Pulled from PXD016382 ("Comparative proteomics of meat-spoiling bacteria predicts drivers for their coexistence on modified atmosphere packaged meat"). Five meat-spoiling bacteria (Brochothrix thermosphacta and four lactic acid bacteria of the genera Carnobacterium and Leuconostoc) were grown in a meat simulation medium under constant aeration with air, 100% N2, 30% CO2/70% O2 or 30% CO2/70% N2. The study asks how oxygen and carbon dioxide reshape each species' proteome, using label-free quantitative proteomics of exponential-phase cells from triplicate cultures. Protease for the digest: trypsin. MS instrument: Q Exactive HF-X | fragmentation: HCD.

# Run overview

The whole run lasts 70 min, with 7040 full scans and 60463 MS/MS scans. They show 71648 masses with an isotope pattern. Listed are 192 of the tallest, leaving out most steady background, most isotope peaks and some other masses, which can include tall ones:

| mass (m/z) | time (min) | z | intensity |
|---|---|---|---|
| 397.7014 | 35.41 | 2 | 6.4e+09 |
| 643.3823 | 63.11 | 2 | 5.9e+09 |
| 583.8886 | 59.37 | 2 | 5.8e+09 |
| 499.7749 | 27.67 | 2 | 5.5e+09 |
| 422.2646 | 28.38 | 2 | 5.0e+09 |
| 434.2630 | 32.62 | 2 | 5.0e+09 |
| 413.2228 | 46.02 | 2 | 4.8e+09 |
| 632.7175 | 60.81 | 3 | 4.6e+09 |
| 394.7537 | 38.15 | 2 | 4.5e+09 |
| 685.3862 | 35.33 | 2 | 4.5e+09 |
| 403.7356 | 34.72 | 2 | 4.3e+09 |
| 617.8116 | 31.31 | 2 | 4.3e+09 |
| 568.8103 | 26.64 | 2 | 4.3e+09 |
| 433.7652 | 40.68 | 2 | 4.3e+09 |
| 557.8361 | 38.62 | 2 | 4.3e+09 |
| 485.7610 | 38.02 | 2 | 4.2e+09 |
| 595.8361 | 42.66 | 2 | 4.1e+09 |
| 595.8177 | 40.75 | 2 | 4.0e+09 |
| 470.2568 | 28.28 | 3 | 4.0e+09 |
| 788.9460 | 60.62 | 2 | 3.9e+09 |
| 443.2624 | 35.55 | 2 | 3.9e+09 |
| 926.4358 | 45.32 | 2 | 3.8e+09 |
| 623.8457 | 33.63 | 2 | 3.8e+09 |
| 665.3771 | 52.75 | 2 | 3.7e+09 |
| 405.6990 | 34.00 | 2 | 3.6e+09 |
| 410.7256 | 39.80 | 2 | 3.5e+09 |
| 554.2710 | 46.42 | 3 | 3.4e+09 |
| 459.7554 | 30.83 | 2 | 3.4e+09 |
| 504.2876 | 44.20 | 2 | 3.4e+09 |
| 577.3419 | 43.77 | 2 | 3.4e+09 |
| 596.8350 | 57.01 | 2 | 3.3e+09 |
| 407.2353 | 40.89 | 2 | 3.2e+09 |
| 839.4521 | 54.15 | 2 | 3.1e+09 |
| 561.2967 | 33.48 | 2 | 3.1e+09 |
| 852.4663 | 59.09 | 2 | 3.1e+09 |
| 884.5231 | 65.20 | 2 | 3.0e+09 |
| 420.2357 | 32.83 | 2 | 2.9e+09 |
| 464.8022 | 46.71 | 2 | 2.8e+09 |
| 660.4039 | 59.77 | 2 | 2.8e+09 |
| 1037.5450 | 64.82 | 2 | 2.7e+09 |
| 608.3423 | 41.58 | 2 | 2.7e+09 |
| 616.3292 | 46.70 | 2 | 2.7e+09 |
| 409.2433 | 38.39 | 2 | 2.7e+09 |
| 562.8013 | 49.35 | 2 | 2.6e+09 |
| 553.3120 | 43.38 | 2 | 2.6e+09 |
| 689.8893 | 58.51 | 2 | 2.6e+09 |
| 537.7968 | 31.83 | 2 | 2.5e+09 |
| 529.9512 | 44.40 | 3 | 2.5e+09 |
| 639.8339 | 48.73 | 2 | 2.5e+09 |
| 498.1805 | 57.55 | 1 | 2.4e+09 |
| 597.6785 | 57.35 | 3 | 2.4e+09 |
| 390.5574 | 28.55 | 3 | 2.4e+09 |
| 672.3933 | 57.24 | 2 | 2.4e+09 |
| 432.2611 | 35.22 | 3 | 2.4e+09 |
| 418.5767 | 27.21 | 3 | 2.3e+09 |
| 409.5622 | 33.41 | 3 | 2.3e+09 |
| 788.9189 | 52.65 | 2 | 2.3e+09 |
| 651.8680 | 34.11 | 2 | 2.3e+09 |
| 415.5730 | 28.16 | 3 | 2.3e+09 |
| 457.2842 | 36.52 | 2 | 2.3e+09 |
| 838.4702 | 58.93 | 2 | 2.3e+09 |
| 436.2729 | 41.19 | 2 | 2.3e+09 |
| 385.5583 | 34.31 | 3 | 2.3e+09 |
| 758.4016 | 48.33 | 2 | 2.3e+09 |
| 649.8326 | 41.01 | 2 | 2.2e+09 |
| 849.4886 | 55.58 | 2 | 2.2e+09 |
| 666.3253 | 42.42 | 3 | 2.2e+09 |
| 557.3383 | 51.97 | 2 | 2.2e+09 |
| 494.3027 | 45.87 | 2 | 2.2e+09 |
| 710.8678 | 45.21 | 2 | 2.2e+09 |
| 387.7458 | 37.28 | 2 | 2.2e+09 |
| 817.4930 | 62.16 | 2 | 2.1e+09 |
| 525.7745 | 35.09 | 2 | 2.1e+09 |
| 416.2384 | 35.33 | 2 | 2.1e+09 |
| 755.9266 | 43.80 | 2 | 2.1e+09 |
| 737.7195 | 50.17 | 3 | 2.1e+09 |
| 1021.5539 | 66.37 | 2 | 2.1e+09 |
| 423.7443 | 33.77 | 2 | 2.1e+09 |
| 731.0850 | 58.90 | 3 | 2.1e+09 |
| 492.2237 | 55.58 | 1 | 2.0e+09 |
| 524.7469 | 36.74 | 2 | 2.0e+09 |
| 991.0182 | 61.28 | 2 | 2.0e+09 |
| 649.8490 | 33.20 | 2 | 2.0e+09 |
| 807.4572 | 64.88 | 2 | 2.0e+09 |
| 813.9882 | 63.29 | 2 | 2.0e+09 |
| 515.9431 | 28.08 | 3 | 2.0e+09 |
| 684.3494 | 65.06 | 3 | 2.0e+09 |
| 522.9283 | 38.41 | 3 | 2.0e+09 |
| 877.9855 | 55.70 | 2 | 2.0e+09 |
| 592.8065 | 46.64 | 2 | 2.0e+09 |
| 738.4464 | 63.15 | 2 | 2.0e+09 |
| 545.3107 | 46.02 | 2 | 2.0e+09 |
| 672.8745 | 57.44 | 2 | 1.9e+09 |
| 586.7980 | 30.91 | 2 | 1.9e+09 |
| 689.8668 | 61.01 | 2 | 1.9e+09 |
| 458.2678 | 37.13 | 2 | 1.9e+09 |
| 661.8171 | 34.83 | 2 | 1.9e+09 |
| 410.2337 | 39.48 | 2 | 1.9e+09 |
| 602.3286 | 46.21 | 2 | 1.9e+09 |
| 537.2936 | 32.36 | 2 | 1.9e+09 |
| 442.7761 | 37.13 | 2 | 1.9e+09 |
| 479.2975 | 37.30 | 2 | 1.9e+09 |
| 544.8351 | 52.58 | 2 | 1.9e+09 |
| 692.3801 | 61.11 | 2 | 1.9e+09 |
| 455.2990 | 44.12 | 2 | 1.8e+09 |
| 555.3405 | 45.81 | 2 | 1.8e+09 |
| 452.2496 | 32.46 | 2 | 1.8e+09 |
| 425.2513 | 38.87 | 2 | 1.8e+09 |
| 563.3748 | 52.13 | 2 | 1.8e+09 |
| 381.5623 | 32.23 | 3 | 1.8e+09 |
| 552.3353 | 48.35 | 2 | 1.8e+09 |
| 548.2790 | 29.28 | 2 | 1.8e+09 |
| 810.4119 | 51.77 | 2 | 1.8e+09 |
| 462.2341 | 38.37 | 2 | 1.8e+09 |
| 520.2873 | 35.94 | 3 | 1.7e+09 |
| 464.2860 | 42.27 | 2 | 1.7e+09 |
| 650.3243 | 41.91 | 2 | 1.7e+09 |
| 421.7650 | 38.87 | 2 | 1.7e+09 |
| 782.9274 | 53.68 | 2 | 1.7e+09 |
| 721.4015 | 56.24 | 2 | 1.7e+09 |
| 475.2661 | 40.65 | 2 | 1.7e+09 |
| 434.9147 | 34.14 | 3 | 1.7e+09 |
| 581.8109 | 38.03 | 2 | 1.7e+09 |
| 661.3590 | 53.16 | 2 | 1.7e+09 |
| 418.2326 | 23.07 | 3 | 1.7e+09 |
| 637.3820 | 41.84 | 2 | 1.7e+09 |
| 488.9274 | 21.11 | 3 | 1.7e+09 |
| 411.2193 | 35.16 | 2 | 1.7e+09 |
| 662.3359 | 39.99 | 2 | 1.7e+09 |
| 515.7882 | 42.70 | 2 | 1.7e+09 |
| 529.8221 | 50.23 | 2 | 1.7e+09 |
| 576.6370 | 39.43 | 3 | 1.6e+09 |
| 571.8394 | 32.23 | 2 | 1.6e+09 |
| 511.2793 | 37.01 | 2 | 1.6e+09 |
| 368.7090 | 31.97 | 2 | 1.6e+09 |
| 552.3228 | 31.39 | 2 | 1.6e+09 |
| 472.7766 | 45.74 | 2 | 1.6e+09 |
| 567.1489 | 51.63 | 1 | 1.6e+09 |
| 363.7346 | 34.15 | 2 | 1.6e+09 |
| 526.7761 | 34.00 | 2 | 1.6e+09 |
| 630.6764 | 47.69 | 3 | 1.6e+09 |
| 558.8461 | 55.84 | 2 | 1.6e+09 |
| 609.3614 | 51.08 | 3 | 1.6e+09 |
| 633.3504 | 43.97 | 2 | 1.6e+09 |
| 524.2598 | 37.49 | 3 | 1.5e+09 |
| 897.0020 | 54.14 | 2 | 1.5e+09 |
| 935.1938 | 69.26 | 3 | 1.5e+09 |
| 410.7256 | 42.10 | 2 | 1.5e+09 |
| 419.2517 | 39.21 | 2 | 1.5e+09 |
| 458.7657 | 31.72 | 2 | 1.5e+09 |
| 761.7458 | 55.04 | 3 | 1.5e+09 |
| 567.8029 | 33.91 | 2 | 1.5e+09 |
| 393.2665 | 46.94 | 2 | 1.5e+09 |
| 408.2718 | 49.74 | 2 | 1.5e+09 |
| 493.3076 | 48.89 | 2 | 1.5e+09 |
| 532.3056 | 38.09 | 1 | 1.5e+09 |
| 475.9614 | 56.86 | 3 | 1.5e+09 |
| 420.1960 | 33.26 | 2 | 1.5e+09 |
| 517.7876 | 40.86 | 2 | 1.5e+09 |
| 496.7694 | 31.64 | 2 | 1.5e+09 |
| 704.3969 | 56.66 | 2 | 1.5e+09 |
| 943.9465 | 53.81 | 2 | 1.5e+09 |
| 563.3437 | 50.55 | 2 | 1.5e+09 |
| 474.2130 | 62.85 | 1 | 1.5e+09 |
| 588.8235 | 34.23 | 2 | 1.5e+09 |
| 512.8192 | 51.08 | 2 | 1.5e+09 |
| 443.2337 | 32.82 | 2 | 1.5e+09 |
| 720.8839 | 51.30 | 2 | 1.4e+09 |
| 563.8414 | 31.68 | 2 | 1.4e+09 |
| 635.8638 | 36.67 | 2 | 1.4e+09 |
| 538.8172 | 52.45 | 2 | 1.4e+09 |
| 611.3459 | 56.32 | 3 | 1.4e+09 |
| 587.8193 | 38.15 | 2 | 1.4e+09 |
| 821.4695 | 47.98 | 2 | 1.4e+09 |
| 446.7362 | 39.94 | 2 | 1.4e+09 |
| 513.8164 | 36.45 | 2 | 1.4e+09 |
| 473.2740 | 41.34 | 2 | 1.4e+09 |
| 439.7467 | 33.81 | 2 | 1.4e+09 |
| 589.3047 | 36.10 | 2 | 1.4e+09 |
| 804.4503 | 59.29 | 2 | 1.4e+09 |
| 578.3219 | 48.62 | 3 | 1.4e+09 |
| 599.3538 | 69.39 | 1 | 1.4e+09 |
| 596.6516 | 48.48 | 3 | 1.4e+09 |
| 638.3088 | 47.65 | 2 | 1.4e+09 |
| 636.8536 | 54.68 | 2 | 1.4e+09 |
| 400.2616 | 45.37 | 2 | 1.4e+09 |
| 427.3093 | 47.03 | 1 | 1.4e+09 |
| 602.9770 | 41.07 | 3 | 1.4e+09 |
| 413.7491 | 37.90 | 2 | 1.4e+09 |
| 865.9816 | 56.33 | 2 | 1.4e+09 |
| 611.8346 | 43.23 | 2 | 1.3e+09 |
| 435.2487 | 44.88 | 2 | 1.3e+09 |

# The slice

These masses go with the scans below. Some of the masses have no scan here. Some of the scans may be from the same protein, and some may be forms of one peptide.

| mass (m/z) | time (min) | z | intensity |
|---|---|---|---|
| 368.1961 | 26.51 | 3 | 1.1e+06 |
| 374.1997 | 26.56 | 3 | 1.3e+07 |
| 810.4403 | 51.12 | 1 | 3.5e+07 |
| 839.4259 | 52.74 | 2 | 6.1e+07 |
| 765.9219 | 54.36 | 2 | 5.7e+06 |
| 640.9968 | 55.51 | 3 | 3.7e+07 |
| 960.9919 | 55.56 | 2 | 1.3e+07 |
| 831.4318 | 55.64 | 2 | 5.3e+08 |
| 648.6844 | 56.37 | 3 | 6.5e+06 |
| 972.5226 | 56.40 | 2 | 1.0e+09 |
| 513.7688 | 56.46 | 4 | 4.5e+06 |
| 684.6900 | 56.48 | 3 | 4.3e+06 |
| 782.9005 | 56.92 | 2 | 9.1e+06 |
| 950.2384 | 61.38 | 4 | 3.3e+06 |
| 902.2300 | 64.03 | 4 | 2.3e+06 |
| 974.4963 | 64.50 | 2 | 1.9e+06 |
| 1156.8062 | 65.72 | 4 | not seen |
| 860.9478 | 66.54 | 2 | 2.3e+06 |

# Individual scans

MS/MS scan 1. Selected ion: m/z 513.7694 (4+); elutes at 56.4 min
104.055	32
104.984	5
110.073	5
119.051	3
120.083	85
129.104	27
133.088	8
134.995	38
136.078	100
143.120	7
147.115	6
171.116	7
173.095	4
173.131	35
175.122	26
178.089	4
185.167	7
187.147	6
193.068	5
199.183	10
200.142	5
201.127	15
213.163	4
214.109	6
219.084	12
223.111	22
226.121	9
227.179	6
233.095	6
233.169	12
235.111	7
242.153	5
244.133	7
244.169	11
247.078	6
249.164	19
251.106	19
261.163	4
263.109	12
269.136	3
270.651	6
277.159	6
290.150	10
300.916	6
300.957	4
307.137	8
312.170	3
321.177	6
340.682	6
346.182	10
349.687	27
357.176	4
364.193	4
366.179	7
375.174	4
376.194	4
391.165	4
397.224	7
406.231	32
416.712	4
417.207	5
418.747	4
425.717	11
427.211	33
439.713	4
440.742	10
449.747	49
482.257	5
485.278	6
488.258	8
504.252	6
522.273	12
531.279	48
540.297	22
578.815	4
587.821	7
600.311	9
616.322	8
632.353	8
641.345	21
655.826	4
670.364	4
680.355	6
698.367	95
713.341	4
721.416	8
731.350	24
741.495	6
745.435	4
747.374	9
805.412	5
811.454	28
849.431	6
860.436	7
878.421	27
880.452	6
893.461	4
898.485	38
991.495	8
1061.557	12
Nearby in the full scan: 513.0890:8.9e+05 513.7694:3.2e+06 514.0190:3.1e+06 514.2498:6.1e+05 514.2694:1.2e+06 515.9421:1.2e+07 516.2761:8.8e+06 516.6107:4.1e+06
Fragment ions:
y1	175.122
y2	290.150
y3	427.211
y3 2+	214.109
y4	540.297
y4 2+	270.651
y5	641.345
y5 2+	321.177
y6	698.367
y6 2+	349.687
y7	811.454
y7 2+	406.231
y8	898.485
y8 2+	449.747
y9	1061.557
y9 2+	531.279
y10 2+	587.821
y14 3+	522.273
b2	247.078
b3	375.174
b4	488.258
b6	616.322
b7	731.350
b7 2+	366.179
b8	878.421
b8 2+	439.713
y5-H2O 2+	312.170
y6-H2O	680.355
y6-H2O 2+	340.682
y7-H2O 2+	397.224
y8-H2O 2+	440.742
y10-H2O 2+	578.815
b7-H2O	713.341
b7-H2O 2+	357.176
a2	219.084
int. IG-CO	143.120
int. IG	171.116
int. SL-CO	173.131
int. SL	201.127
int. YS-CO	223.111
int. YS-H2O	233.095
int. FL-CO	233.169
int. DF-CO	235.111
int. IGA	242.153
int. DK	244.133
int. LY-CO	249.164
int. YS	251.106
int. FL	261.163
int. DF	263.109
int. LY	277.159
int. LYS-H2O	346.182
int. LYS	364.193
int. DFL	376.194
int. GADF	391.165
imm(M)	104.055
imm(H)	110.073
imm(F)	120.083
imm(Y)	136.078
Best candidate: MDKIGADFLYSLGTLHDR (confidence 0.99)
Protein: Elongation factor G (fusA, A0A1D2JVD7)

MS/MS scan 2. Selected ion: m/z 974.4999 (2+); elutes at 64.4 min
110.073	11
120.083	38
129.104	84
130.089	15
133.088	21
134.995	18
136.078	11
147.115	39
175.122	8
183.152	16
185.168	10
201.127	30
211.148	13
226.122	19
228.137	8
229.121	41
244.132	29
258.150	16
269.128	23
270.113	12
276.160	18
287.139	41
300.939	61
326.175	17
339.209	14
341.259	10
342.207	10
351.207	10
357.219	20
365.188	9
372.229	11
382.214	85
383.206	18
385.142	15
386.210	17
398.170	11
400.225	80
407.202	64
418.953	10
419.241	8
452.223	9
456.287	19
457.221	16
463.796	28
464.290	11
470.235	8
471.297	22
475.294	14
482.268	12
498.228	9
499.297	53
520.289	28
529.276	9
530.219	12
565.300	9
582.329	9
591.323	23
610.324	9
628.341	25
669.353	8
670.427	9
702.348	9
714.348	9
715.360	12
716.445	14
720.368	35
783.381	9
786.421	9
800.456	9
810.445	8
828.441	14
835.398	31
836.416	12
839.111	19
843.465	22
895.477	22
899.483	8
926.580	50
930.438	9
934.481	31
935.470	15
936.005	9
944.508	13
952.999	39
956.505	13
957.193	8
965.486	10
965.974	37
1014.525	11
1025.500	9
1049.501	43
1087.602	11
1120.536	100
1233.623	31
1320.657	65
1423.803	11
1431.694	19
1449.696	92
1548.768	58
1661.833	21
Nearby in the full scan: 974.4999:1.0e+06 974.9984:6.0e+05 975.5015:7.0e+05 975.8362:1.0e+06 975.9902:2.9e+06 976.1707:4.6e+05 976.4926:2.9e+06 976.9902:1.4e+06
Fragment ions:
y1	147.115
y2	276.160
y3	407.202
y4	520.289
y5	591.323
y6	720.368
y7	835.398
y8	934.481
y9	1049.501
y10	1120.536
y11	1233.623
y12	1320.657
y13	1449.696
y14	1548.768
y15	1661.833
y16 2+	895.477
b2	287.139
b3	400.225
b4	499.297
b5	628.341
b8	899.483
b9	1014.525
y1-H2O	129.104
y1-NH3	130.089
y2-H2O	258.150
y6-H2O	702.348
y13-H2O	1431.694
b2-H2O	269.128
b2-NH3	270.113
b3-H2O	382.214
b4-NH3	482.268
b5-H2O	610.324
b7-H2O	810.445
a3	372.229
a4	471.297
parent-H2O 2+	965.486
parent-NH3 2+	965.974
int. SI	201.127
int. VE	229.121
int. KLV	341.259
int. LVE	342.207
Best candidate: (carb)-DKLVESIADVDEAIMEK (confidence 0.90)
Protein: Elongation factor G (fusA, A0A1D2JVD7)

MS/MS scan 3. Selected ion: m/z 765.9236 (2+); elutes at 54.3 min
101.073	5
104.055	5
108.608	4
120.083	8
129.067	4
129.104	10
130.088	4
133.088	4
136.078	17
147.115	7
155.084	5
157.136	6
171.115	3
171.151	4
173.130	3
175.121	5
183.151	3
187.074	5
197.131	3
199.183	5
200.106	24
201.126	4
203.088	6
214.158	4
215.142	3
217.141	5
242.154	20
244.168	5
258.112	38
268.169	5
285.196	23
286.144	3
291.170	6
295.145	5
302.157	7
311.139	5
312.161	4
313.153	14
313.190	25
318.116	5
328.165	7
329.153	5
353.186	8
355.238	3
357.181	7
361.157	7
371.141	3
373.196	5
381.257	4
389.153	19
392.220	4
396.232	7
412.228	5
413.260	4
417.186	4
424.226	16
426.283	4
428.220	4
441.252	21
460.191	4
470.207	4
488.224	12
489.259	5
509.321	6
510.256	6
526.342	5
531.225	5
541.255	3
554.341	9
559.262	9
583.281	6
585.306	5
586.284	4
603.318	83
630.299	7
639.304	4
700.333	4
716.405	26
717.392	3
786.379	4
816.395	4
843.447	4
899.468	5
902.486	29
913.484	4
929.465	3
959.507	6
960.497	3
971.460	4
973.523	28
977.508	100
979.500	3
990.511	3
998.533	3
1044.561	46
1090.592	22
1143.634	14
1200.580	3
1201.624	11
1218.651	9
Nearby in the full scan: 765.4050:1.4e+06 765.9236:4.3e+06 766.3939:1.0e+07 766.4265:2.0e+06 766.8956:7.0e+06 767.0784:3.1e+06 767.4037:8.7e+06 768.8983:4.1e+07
Fragment ions:
y1	147.115
y5	639.304
y9	977.508
y9 2+	489.259
y10	1090.592
y11	1218.651
b2	129.067
b3	200.106
b4	313.190
b5	441.252
b6	554.341
y1-H2O	129.104
y1-NH3	130.088
y11-NH3	1201.624
b5-NH3	424.226
a2	101.073
a4	285.196
a6	526.342
int. GAI	242.154
int. GAE	258.112
int. PIG	268.169
int. IQL	355.238
int. LPIG	381.257
int. PIGAED	583.281
imm(F)	120.083
Best candidate: AGAIQLPIGAEDTFK (confidence 0.99)
Protein: Elongation factor G (fusA, A0A1D2JVD7)

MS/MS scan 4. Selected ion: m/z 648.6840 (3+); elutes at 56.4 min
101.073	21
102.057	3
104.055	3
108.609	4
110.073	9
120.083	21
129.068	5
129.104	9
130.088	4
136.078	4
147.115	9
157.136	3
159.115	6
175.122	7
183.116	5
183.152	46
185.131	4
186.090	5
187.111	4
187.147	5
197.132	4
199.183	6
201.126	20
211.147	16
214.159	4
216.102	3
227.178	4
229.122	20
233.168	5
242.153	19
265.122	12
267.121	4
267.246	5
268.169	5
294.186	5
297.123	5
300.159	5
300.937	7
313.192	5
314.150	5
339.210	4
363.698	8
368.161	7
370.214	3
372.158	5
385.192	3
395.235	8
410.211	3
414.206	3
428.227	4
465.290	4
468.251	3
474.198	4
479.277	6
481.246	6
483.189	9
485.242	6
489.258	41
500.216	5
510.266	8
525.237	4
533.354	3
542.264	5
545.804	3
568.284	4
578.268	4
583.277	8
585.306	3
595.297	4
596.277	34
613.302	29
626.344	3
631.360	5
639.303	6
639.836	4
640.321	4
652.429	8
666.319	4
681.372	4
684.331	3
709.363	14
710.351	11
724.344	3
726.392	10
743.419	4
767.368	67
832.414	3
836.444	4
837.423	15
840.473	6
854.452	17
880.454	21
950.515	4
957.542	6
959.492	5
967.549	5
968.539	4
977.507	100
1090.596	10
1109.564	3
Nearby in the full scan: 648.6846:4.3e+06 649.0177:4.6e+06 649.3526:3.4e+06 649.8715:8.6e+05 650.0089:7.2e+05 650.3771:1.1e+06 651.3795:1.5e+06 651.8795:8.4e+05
Compared with scan 3, this peptide measures about 413.20 Da heavier. Shared peaks include scan 3's y1, y5, y9, y9 2+ and y10. Moved by the same mass: scan 3's b2 to 542.264 (b6 here), b3 to 613.302 (b7 here), b4 to 726.392 (b8 here), b5 to 854.452 (b9 here).
Fragment ions:
y1	147.115
y2	294.186
y3	395.235
y4	510.266
y5	639.303
y6	710.351
y7	767.368
y8	880.454
y9	977.507
y9 2+	489.258
y10	1090.596
y10 2+	545.804
b2	229.122
b3	300.159
b4	414.206
b5	485.242
b6	542.264
b7	613.302
b8	726.392
b9	854.452
y1-H2O	129.104
y1-NH3	130.088
y9-H2O	959.492
b6-NH3	525.237
b7-H2O	595.297
b7-NH3	596.277
b8-NH3	709.363
b9-H2O	836.444
b9-NH3	837.423
b10-NH3	950.515
a2	201.126
a7	585.306
int. AG	129.068
int. AI-CO	157.136
int. LP-CO	183.152
int. AI	185.131
int. AN	186.090
int. LP	211.147
int. IQ-CO	214.159
int. IQ	242.153
int. PIG	268.169
int. AIQ	313.192
int. ANAG	314.150
int. QLP	339.210
int. GAIQ	370.214
int. DANA	372.158
int. PIGAE	468.251
int. PIGAED	583.277
imm(Q)	101.073
imm(E)	102.057
imm(F)	120.083
Best candidate: LDANAGAIQLPIGAEDTFK (confidence 0.99)
Protein: Elongation factor G (fusA, A0A1D2JVD7)

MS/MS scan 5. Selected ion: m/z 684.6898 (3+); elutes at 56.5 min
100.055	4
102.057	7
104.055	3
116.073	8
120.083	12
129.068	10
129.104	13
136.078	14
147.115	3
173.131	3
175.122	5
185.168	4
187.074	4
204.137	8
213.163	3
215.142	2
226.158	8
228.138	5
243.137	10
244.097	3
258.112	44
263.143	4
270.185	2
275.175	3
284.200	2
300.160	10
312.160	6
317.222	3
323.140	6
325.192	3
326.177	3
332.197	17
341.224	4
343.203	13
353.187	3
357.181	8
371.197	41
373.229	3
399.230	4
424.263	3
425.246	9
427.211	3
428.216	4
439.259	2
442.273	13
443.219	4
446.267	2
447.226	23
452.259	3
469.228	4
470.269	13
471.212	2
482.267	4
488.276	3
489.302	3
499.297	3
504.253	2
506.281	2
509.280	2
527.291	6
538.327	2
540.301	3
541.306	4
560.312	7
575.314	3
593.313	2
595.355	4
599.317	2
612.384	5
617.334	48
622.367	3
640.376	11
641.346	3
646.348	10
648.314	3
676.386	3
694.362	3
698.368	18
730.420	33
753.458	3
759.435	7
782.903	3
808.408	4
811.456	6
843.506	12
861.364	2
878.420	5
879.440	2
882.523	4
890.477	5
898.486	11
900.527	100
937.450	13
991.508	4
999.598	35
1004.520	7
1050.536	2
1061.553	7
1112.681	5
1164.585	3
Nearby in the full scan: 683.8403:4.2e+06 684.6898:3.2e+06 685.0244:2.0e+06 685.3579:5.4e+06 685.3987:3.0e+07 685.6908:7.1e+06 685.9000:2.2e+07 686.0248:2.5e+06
The same neutral mass as scan 1, in a different charge state and at about the same time. Recurring here: scan 1's y1, y3, y4, y5, y6, y7, y8 and y9.
Fragment ions:
y1	175.122
y3	427.211
y4	540.301
y5	641.346
y6	698.368
y7	811.456
y8	898.486
y9	1061.553
y14 2+	782.903
b8	878.420
b9	991.508
imm(M)	104.055
imm(F)	120.083
imm(Y)	136.078
Best candidate: MDKIGADFLYSLGTLHDR (confidence 0.90)
Protein: Elongation factor G (fusA, A0A1D2JVD7)

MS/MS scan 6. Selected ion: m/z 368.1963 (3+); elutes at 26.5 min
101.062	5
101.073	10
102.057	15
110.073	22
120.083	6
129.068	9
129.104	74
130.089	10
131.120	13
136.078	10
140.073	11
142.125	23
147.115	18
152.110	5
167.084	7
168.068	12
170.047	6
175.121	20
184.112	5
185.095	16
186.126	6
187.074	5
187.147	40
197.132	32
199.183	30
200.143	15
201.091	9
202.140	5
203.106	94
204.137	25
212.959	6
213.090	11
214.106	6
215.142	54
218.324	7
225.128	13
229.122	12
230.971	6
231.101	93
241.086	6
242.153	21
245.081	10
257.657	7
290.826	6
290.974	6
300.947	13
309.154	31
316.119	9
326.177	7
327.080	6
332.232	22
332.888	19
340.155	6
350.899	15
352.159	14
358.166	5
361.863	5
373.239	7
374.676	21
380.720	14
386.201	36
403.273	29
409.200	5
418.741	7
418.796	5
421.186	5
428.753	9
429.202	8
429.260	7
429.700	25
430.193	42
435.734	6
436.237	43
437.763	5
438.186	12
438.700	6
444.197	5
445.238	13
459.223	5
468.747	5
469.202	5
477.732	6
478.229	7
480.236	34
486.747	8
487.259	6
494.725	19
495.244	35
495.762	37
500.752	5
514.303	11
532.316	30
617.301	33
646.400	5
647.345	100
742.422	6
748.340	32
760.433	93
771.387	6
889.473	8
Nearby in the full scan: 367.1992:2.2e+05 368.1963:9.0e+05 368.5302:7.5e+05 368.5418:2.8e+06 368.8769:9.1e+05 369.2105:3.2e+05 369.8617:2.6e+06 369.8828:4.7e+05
Fragment ions:
y1	175.121
y3	409.200
y4	480.236
y5	617.301
y5 2+	309.154
y6	748.340
y6 2+	374.676
y7 2+	438.700
y8 2+	495.244
y7-NH3 2+	430.193
a2	199.183
imm(Q)	101.073
imm(H)	110.073
Best candidate: ILQMHAN(-nh3)HR (confidence 0.70)
Protein: Elongation factor G (fusA, A0A1D2JVD7), if the peptide is right

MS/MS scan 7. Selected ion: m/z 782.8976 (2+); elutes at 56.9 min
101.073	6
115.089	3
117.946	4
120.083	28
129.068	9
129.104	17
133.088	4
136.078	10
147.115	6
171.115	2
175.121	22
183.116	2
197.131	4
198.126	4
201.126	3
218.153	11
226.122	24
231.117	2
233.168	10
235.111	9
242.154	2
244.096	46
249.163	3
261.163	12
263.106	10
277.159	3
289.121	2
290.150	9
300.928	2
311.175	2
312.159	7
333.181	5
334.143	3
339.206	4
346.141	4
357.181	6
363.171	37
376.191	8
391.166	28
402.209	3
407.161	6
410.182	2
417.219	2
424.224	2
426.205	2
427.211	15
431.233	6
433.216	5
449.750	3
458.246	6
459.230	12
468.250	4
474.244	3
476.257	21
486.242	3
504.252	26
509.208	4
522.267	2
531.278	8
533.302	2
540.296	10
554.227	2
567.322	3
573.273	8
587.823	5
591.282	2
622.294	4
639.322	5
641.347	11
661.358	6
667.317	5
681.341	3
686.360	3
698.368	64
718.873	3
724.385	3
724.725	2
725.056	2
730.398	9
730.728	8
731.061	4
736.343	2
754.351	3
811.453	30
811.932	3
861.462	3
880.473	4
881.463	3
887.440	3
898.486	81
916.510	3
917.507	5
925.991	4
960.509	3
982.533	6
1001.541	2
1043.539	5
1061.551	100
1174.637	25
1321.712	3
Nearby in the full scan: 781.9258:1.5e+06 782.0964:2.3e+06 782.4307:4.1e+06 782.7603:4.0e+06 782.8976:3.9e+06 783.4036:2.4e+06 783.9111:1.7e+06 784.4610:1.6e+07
Against scan 5, this peptide measures about 487.27 Da lighter. Shared peaks include that scan's y1, y3, y4, y5, y6, y7, y8 and y9. Moved by the same mass: scan 5's b9 to 504.252 (b5 here).
Fragment ions:
y1	175.121
y2	290.150
y3	427.211
y4	540.296
y5	641.347
y6	698.368
y7	811.453
y8	898.486
y8 2+	449.750
y9	1061.551
y9 2+	531.278
y10	1174.637
y10 2+	587.823
y11	1321.712
y11 2+	661.358
y12 2+	718.873
b2	129.068
b3	244.096
b4	391.166
b5	504.252
b6	667.317
b7	754.351
y3-NH3	410.182
y6-NH3	681.341
y8-H2O	880.473
y8-NH3	881.463
y9-H2O	1043.539
b5-H2O	486.242
b7-H2O	736.343
a2	101.073
a4	363.171
a5	476.257
a6	639.322
int. LG	171.115
int. SL-H2O	183.116
int. SL	201.126
int. FL-CO	233.168
int. DF-CO	235.111
int. LY-CO	249.163
int. FL	261.163
int. DF	263.106
int. LY	277.159
int. ADF	334.143
int. DFL	376.191
imm(F)	120.083
imm(Y)	136.078
Best candidate: GADFLYSLGTLHDR (confidence 0.90)
Protein: Elongation factor G (fusA, A0A1D2JVD7)

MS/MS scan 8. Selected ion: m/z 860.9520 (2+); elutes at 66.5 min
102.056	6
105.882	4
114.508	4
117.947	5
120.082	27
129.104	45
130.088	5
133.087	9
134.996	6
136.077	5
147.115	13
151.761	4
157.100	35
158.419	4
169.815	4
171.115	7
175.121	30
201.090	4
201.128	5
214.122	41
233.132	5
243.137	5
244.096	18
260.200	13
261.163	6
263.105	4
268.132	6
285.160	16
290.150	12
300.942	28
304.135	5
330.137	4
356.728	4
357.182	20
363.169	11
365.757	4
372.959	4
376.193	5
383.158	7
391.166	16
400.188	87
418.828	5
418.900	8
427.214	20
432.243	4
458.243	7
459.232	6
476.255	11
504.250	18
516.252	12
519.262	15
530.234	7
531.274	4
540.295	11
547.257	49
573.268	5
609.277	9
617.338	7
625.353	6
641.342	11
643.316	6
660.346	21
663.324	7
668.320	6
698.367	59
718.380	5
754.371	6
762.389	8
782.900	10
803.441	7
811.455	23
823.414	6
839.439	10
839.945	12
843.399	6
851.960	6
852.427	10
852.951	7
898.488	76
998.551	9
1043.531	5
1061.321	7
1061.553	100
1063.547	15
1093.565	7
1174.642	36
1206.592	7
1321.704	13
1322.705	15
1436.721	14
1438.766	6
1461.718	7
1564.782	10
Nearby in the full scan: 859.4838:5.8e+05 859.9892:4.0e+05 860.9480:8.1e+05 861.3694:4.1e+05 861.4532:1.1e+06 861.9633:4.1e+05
Against scan 7, this peptide measures about 156.11 Da heavier. The peaks in common include that scan's y5, y6, y7, y8, y9, y9 2+, y10 and y11. Shifted by that mass: that scan's b5 to 660.346 (b6 here), b6 to 823.414 (b7 here).
Fragment ions:
y1	175.121
y2	290.150
y3	427.214
y4	540.295
y5	641.342
y6	698.367
y7	811.455
y8	898.488
y9	1061.553
y9 2+	531.274
y10	1174.642
y11	1321.704
y12	1436.721
y14	1564.782
y14 2+	782.900
b1	157.100
b2	214.122
b3	285.160
b4	400.188
b5	547.257
b6	660.346
b7	823.414
y9-H2O	1043.531
a1	129.104
a5	519.262
parent-NH3 2+	852.427
int. LG	171.115
int. SL	201.128
int. GAD	244.096
int. FL	261.163
int. DF	263.105
int. DFL	376.193
int. GADF	391.166
imm(F)	120.082
imm(Y)	136.077
y11 isotope	1322.705
Best candidate: (carb)-IGADFLYSLGTLHDR (confidence 0.90)
Protein: Elongation factor G (fusA, A0A1D2JVD7)

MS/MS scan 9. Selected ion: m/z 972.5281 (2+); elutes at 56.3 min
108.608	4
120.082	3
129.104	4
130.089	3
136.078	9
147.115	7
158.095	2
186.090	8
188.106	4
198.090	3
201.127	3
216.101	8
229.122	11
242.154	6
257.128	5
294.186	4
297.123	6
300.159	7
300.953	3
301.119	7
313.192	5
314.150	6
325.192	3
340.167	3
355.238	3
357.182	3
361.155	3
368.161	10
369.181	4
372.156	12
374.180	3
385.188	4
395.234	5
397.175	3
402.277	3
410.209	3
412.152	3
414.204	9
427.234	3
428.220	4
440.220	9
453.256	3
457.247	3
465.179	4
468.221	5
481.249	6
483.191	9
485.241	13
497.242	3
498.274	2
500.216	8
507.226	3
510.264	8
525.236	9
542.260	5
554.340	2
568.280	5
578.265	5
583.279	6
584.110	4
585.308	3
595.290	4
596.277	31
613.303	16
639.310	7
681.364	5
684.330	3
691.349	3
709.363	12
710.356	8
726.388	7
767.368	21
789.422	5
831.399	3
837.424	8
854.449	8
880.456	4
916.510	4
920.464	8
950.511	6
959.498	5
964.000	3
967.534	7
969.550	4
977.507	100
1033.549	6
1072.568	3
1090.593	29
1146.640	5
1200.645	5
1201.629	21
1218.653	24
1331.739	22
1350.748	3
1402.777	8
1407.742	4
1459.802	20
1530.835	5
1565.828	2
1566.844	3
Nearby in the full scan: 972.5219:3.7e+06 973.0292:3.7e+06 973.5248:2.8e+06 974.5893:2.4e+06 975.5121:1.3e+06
Same neutral mass as scan 4, at another charge and at about the same time. Shared peaks include scan 4's y2, y3, y4, y5, y7, y8, y9 and y10.
Fragment ions:
y1	147.115
y2	294.186
y3	395.234
y4	510.264
y5	639.310
y7	767.368
y8	880.456
y9	977.507
y10	1090.593
y11	1218.653
y12	1331.739
y13	1402.777
y14	1459.802
y15	1530.835
b2	229.122
b3	300.159
b4	414.204
b5	485.241
b6	542.260
b7	613.303
b8	726.388
b9	854.449
b10	967.534
y1-H2O	129.104
y1-NH3	130.089
y9-H2O	959.498
y11-H2O	1200.645
y11-NH3	1201.629
b4-NH3	397.175
b6-NH3	525.236
b7-H2O	595.290
b7-NH3	596.277
b8-NH3	709.363
b9-NH3	837.424
b10-NH3	950.511
a2	201.127
a5	457.247
a7	585.308
parent-NH3 2+	964.000
int. AN-CO	158.095
int. AN	186.090
int. IQ	242.154
int. ANA	257.128
int. DAN	301.119
int. AIQ	313.192
int. ANAG	314.150
int. IQL	355.238
int. DANA	372.156
int. PIGAED	583.279
imm(F)	120.082
Best candidate: LDANAGAIQLPIGAEDTFK (confidence 0.90)
Protein: Elongation factor G (fusA, A0A1D2JVD7)

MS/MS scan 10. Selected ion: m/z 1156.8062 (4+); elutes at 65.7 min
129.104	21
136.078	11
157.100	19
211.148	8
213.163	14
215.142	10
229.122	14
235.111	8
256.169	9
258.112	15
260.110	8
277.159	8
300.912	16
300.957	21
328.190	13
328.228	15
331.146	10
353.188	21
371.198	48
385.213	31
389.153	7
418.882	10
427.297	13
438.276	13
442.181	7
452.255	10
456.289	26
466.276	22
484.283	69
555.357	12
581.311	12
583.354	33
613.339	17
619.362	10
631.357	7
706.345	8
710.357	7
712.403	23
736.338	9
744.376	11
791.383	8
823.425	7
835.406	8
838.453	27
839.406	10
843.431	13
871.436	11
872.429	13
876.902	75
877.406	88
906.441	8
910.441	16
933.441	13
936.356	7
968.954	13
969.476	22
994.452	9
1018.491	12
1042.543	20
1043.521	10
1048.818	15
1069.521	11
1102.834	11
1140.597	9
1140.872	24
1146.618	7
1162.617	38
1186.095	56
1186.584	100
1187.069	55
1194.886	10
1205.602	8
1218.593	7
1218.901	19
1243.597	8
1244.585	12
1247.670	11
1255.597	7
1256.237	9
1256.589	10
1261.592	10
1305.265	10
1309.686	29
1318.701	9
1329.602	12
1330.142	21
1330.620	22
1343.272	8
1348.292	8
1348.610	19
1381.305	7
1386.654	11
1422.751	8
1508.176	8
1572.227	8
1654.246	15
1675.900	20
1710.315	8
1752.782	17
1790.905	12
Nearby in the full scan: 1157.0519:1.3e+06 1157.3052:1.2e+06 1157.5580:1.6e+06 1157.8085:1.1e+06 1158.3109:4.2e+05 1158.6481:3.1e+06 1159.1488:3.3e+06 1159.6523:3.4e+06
Fragment ions:
y4	581.311
y5	710.357
y6	839.406
y7	910.441
y11 2+	706.345
y14	1752.782
y14 2+	876.902
y15 2+	933.441
y16 2+	968.954
y17 2+	1018.491
y20 2+	1186.095
y21 2+	1243.597
y23 2+	1329.602
y27 2+	1572.227
y28 3+	1102.834
y29 2+	1710.315
y30 3+	1194.886
y31 3+	1218.593
b2	157.100
b3	256.169
b4	371.198
b5	484.283
b6	583.354
b7	712.403
b8	843.431
b10	1042.543
b11	1205.602
b12	1318.701
b22 2+	1244.585
b4-H2O	353.188
b5-H2O	466.276
a2	129.104
a5	456.289
a6	555.357
int. VDL	328.190
int. MQA	331.146
int. EMQ	389.153
int. PHTVAI	619.362
imm(Y)	136.078
y14 2+ isotope	877.406
Best candidate: GVVDLVEMQAYLYENELGDDPHTVAIPEDMQELAEEYRDK (confidence 0.99)
Protein: Elongation factor G (fusA, A0A1D2JVD7)

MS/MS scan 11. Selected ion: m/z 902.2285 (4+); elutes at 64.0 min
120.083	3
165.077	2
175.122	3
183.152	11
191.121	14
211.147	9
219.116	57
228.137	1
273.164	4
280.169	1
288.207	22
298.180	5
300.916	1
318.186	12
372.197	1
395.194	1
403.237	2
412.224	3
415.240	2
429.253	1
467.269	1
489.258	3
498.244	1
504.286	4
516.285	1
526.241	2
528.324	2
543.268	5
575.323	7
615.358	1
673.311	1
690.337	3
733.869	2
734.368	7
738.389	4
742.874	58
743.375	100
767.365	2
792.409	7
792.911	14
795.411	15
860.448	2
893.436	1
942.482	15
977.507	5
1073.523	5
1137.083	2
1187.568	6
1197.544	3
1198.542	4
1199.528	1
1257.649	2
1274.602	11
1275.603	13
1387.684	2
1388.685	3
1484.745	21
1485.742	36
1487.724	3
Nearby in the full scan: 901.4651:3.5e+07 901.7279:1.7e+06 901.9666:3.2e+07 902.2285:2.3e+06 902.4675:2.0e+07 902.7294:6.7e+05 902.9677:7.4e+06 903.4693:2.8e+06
Fragment ions: nothing assigned
Best candidate: no reliable match

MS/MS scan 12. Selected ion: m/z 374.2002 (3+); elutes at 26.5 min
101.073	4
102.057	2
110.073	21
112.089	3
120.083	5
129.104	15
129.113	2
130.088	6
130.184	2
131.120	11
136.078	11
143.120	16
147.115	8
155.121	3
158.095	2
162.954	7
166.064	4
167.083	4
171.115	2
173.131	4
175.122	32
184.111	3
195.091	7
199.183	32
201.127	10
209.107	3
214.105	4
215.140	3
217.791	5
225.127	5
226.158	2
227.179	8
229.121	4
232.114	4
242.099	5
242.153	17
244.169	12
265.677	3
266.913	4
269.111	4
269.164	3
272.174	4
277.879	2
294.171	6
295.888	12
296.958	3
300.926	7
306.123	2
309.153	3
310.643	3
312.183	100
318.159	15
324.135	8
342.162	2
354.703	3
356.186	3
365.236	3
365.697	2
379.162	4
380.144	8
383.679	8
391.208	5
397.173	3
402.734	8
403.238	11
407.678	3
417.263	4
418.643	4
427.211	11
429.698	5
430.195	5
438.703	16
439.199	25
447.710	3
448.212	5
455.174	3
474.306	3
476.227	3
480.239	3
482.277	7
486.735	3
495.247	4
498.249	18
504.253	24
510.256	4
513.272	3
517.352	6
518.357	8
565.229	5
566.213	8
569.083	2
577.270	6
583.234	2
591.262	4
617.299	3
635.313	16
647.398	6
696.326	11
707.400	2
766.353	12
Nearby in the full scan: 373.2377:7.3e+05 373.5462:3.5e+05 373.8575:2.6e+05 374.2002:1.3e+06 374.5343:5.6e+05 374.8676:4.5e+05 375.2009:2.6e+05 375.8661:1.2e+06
Fragment ions:
y1	175.122
y2	312.183
y3	427.211
y4	498.249
y5	635.313
y5 2+	318.159
y6	766.353
y6 2+	383.679
y7 2+	447.710
y8 2+	504.253
b2	227.179
y1-NH3	158.095
y2-H2O	294.171
y4-H2O	480.239
y7-NH3 2+	439.199
a2	199.183
int. HA	209.107
int. LQ	242.153
int. MH	269.111
int. HAN(deam)	324.135
int. QMH	397.173
int. MHAN(deam)	455.174
int. LQMH	510.256
imm(Q)	101.073
imm(H)	110.073
imm(R-NH3)	112.089
Best candidate: ILQMHAN(deam)HR (confidence 0.99)
Protein: Elongation factor G (fusA, A0A1D2JVD7)

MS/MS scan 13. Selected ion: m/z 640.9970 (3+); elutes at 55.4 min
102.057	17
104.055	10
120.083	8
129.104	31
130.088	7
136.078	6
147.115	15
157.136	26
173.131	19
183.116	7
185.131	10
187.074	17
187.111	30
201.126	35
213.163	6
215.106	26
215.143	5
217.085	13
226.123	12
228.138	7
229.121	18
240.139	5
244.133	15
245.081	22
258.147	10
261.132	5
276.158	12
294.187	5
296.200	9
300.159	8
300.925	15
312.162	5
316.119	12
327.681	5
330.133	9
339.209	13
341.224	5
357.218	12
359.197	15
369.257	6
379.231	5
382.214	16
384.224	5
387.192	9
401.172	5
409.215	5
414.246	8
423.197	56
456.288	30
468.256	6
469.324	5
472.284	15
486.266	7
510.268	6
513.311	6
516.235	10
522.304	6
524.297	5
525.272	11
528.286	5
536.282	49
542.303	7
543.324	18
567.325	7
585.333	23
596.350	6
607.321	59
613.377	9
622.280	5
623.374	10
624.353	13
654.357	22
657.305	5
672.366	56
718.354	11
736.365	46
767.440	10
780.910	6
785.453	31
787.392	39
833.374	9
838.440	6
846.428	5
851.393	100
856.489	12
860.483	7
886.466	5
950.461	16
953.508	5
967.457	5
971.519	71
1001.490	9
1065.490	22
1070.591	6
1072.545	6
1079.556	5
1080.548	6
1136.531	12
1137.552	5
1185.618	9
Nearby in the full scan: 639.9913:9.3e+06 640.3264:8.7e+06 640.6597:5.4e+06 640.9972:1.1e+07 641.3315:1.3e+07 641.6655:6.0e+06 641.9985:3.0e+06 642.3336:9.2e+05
Fragment ions:
y1	147.115
y2	276.158
y3	423.197
y4	536.282
y5	607.321
y6	736.365
y7	851.393
y8	950.461
y9	1065.490
y10	1136.531
b2	244.133
b3	357.218
b4	456.288
b5	585.333
b6	672.366
b7	785.453
b8	856.489
b9	971.519
b9 2+	486.266
b10	1070.591
b11	1185.618
y1-H2O	129.104
y1-NH3	130.088
y2-H2O	258.147
y3-CH4SO	359.197
y4-CH4SO	472.284
y5-CH4SO	543.324
y6-H2O	718.354
y7-CH4SO	787.392
y8-CH4SO	886.466
y9-CH4SO	1001.490
b2-H2O	226.123
b3-H2O	339.209
b5-H2O	567.325
b6-H2O	654.357
b6-H2O 2+	327.681
b7-H2O	767.440
b7-H2O 2+	384.224
b9-H2O	953.508
int. IA-CO	157.136
int. SI-CO	173.131
int. SI-H2O	183.116
int. IA	185.131
int. AD	187.074
int. DV-CO	187.111
int. SI	201.126
int. LV	213.163
int. DV	215.106
int. ES	217.085
int. VE	229.121
int. DE	245.081
int. IM(ox)	261.132
int. IAD	300.159
int. DEA	316.119
int. DVD	330.133
int. SIAD	387.192
int. ADVD	401.172
imm(E)	102.057
imm(M)	104.055
Best candidate: DKLVESIADVDEAIM(ox)EK (confidence 0.99)
Protein: Elongation factor G (fusA, A0A1D2JVD7)

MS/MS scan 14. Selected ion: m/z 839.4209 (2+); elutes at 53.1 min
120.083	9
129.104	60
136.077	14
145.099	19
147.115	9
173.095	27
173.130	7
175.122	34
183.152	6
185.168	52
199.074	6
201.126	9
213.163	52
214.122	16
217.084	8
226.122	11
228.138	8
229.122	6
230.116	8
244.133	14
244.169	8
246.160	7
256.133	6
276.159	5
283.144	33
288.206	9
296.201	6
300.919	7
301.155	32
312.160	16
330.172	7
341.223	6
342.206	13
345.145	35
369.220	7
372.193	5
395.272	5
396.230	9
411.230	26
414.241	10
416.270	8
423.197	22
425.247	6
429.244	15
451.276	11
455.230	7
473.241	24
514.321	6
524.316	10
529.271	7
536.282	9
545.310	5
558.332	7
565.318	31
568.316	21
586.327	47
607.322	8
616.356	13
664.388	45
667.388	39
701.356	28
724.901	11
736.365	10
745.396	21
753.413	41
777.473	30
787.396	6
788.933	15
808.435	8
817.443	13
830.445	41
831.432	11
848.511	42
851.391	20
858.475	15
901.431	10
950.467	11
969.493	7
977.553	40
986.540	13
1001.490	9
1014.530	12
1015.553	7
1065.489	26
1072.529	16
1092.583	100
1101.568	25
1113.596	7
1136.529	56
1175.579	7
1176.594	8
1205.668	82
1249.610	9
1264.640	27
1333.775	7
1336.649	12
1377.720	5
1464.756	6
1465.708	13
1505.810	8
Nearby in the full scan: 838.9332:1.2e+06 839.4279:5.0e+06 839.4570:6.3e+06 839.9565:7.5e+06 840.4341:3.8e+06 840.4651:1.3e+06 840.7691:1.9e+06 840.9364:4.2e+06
Against scan 13, the neutral mass is about 243.14 Da lighter. Recurring here: scan 13's y3, y4, y5, y6, y7, y8, y9 and y10.
Fragment ions:
y1	147.115
y2	276.159
y3	423.197
y4	536.282
y5	607.322
y6	736.365
y7	851.391
y8	950.467
y9	1065.489
y10	1136.529
y11	1249.610
y12	1336.649
y13	1465.708
b2	213.163
b3	342.206
b4	429.244
y1-H2O	129.104
y7-CH4SO	787.396
y9-CH4SO	1001.490
y10-CH4SO	1072.529
b4-H2O	411.230
b5-H2O	524.316
a2	185.168
Best candidate: LVESIADVDEAIM(ox)EK (confidence 0.90)
Protein: Elongation factor G (fusA, A0A1D2JVD7)
Probably mixed in: VNSLYDQLEAEAVAR, 2+, precursor 839.44. Ions: y1 175.122, b2 214.122, y2 246.160, b3 301.155, b4 414.241, y4 416.270, y5 545.310, y7 745.396, y8 858.475, y9 986.540, y10 1101.568, y11 1264.640, y12 1377.720, y13 1464.756

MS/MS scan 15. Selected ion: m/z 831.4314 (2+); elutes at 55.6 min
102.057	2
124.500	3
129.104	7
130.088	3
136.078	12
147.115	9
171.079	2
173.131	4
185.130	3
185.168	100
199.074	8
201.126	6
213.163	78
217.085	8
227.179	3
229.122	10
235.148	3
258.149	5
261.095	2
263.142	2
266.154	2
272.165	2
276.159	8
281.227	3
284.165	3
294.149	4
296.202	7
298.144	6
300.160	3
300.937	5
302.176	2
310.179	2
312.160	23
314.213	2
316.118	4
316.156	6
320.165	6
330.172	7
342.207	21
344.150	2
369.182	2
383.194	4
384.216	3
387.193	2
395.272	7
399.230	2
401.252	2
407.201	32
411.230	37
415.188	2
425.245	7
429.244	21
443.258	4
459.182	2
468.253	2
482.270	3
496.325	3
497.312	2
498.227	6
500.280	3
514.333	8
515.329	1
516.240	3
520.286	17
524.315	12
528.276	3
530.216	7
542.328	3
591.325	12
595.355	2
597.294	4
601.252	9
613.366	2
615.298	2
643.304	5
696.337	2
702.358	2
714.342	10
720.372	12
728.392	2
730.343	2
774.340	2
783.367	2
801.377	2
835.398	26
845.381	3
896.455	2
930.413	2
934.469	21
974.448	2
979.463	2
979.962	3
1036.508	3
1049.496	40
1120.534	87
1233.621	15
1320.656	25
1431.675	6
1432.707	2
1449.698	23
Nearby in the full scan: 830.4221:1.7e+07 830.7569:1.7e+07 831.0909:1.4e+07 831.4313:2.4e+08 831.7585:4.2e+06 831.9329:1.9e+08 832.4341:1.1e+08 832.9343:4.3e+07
Compared with scan 14, this peptide measures about 15.98 Da lighter. Recurring here: that scan's b2, b3, b4, y1 and y2. Moved by the same mass: that scan's y6 to 720.372, y7 to 835.398, y8 to 934.469, y9 to 1049.496, y10 to 1120.534.
Fragment ions:
y1	147.115
y2	276.159
y3	407.201
y4	520.286
y5	591.325
y6	720.372
y7	835.398
y8	934.469
y9	1049.496
y10	1120.534
y11	1233.621
y12	1320.656
y13	1449.698
b2	213.163
b3	342.207
b4	429.244
b5	542.328
b6	613.366
b7	728.392
y1-H2O	129.104
y1-NH3	130.088
y2-H2O	258.149
y6-H2O	702.358
y13-H2O	1431.675
b4-H2O	411.230
b5-H2O	524.315
b6-H2O	595.355
a2	185.168
a3	314.213
a5	514.333
int. SI-CO	173.131
int. IA	185.130
int. ES-H2O	199.074
int. SI	201.126
int. ES	217.085
int. VE	229.122
int. ME	261.095
int. SIA	272.165
int. VES-H2O	298.144
int. IAD	300.160
int. ESI-H2O	312.160
int. DEA	316.118
int. VES	316.156
int. ESI	330.172
int. VDE	344.150
int. SIAD	387.193
int. IADV	399.230
int. VDEA	415.188
int. DVDE	459.182
imm(E)	102.057
Best candidate: LVESIADVDEAIMEK (confidence 0.99)
Protein: Elongation factor G (fusA, A0A1D2JVD7)

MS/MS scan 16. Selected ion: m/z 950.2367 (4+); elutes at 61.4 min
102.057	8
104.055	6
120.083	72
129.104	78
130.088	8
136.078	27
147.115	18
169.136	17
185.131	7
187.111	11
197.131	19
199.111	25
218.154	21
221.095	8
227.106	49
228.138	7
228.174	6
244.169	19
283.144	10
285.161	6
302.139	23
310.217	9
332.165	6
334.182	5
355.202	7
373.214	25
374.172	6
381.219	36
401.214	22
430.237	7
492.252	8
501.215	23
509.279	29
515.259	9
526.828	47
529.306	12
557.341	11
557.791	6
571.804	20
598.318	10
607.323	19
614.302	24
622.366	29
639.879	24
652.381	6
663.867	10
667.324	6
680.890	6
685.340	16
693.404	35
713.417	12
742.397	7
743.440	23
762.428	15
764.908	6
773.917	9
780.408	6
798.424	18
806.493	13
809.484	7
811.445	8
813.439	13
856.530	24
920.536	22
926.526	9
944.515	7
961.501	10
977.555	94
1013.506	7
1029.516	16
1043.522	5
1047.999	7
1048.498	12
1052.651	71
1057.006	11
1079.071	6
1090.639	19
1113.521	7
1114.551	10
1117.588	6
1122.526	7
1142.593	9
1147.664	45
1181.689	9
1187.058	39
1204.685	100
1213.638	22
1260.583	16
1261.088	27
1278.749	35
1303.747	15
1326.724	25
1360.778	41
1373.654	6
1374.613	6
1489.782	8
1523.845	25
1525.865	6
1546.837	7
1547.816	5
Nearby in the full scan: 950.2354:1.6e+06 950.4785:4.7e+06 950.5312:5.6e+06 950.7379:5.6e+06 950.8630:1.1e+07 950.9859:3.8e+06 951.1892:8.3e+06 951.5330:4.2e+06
Fragment ions:
y1	147.115
y2	244.169
y3	373.214
y3 2+	187.111
y5	557.341
y7	743.440
y8	856.530
y10	1052.651
y10 2+	526.828
y11	1181.689
y12	1278.749
y12 2+	639.879
y13 2+	713.417
b19 2+	1057.006
b20 2+	1122.526
b21 2+	1187.058
b22 2+	1260.583
y1-H2O	129.104
y1-NH3	130.088
y3-H2O	355.202
b19-H2O 2+	1047.999
b19-NH3 2+	1048.498
b20-H2O 2+	1113.521
int. PVI	310.217
imm(E)	102.057
imm(M)	104.055
imm(F)	120.083
b22 2+ isotope	1261.088
Best candidate: N(deam)TTTGDTLC(cam)DEKHPVILESMEFPEPVISVAIEPK (confidence 0.75)
Protein: Elongation factor G (fusA, A0A1D2JVD7), if the peptide is right

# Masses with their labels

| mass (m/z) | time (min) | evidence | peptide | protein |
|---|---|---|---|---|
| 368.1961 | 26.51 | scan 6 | ILQMHAN(-nh3)HR (uncertain) | fusA, if the peptide is right |
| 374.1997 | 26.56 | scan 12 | ILQMHAN(deam)HR | fusA |
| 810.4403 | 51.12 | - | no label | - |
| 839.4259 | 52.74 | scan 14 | LVESIADVDEAIM(ox)EK | fusA |
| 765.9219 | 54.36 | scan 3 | AGAIQLPIGAEDTFK | fusA |
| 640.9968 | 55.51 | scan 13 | DKLVESIADVDEAIM(ox)EK | fusA |
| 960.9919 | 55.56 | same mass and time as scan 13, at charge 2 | DKLVESIADVDEAIM(ox)EK | fusA |
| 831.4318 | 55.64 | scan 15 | LVESIADVDEAIMEK | fusA |
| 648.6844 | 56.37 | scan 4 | LDANAGAIQLPIGAEDTFK | fusA |
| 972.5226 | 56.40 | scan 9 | LDANAGAIQLPIGAEDTFK | fusA |
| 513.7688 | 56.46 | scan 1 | MDKIGADFLYSLGTLHDR | fusA |
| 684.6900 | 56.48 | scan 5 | MDKIGADFLYSLGTLHDR | fusA |
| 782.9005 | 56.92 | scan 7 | GADFLYSLGTLHDR | fusA |
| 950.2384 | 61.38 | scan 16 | N(deam)TTTGDTLC(cam)DEKHPVILESMEFPEPVISVAIEPK (uncertain) | fusA, if the peptide is right |
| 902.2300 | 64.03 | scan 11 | no label | - |
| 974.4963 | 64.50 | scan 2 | (carb)-DKLVESIADVDEAIMEK | fusA |
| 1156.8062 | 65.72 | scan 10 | GVVDLVEMQAYLYENELGDDPHTVAIPEDMQELAEEYRDK | fusA |
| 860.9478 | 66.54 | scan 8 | (carb)-IGADFLYSLGTLHDR | fusA |

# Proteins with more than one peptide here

- Scans 1, 2, 3, 4, 5, 7, 8, 9, 10, 12, 13, 14 and 15: 9 peptides of Elongation factor G (fusA, A0A1D2JVD7). These scans cover residues 137-228 and 353-361 of its 691 residues. Scans 6 and 16 may belong here too.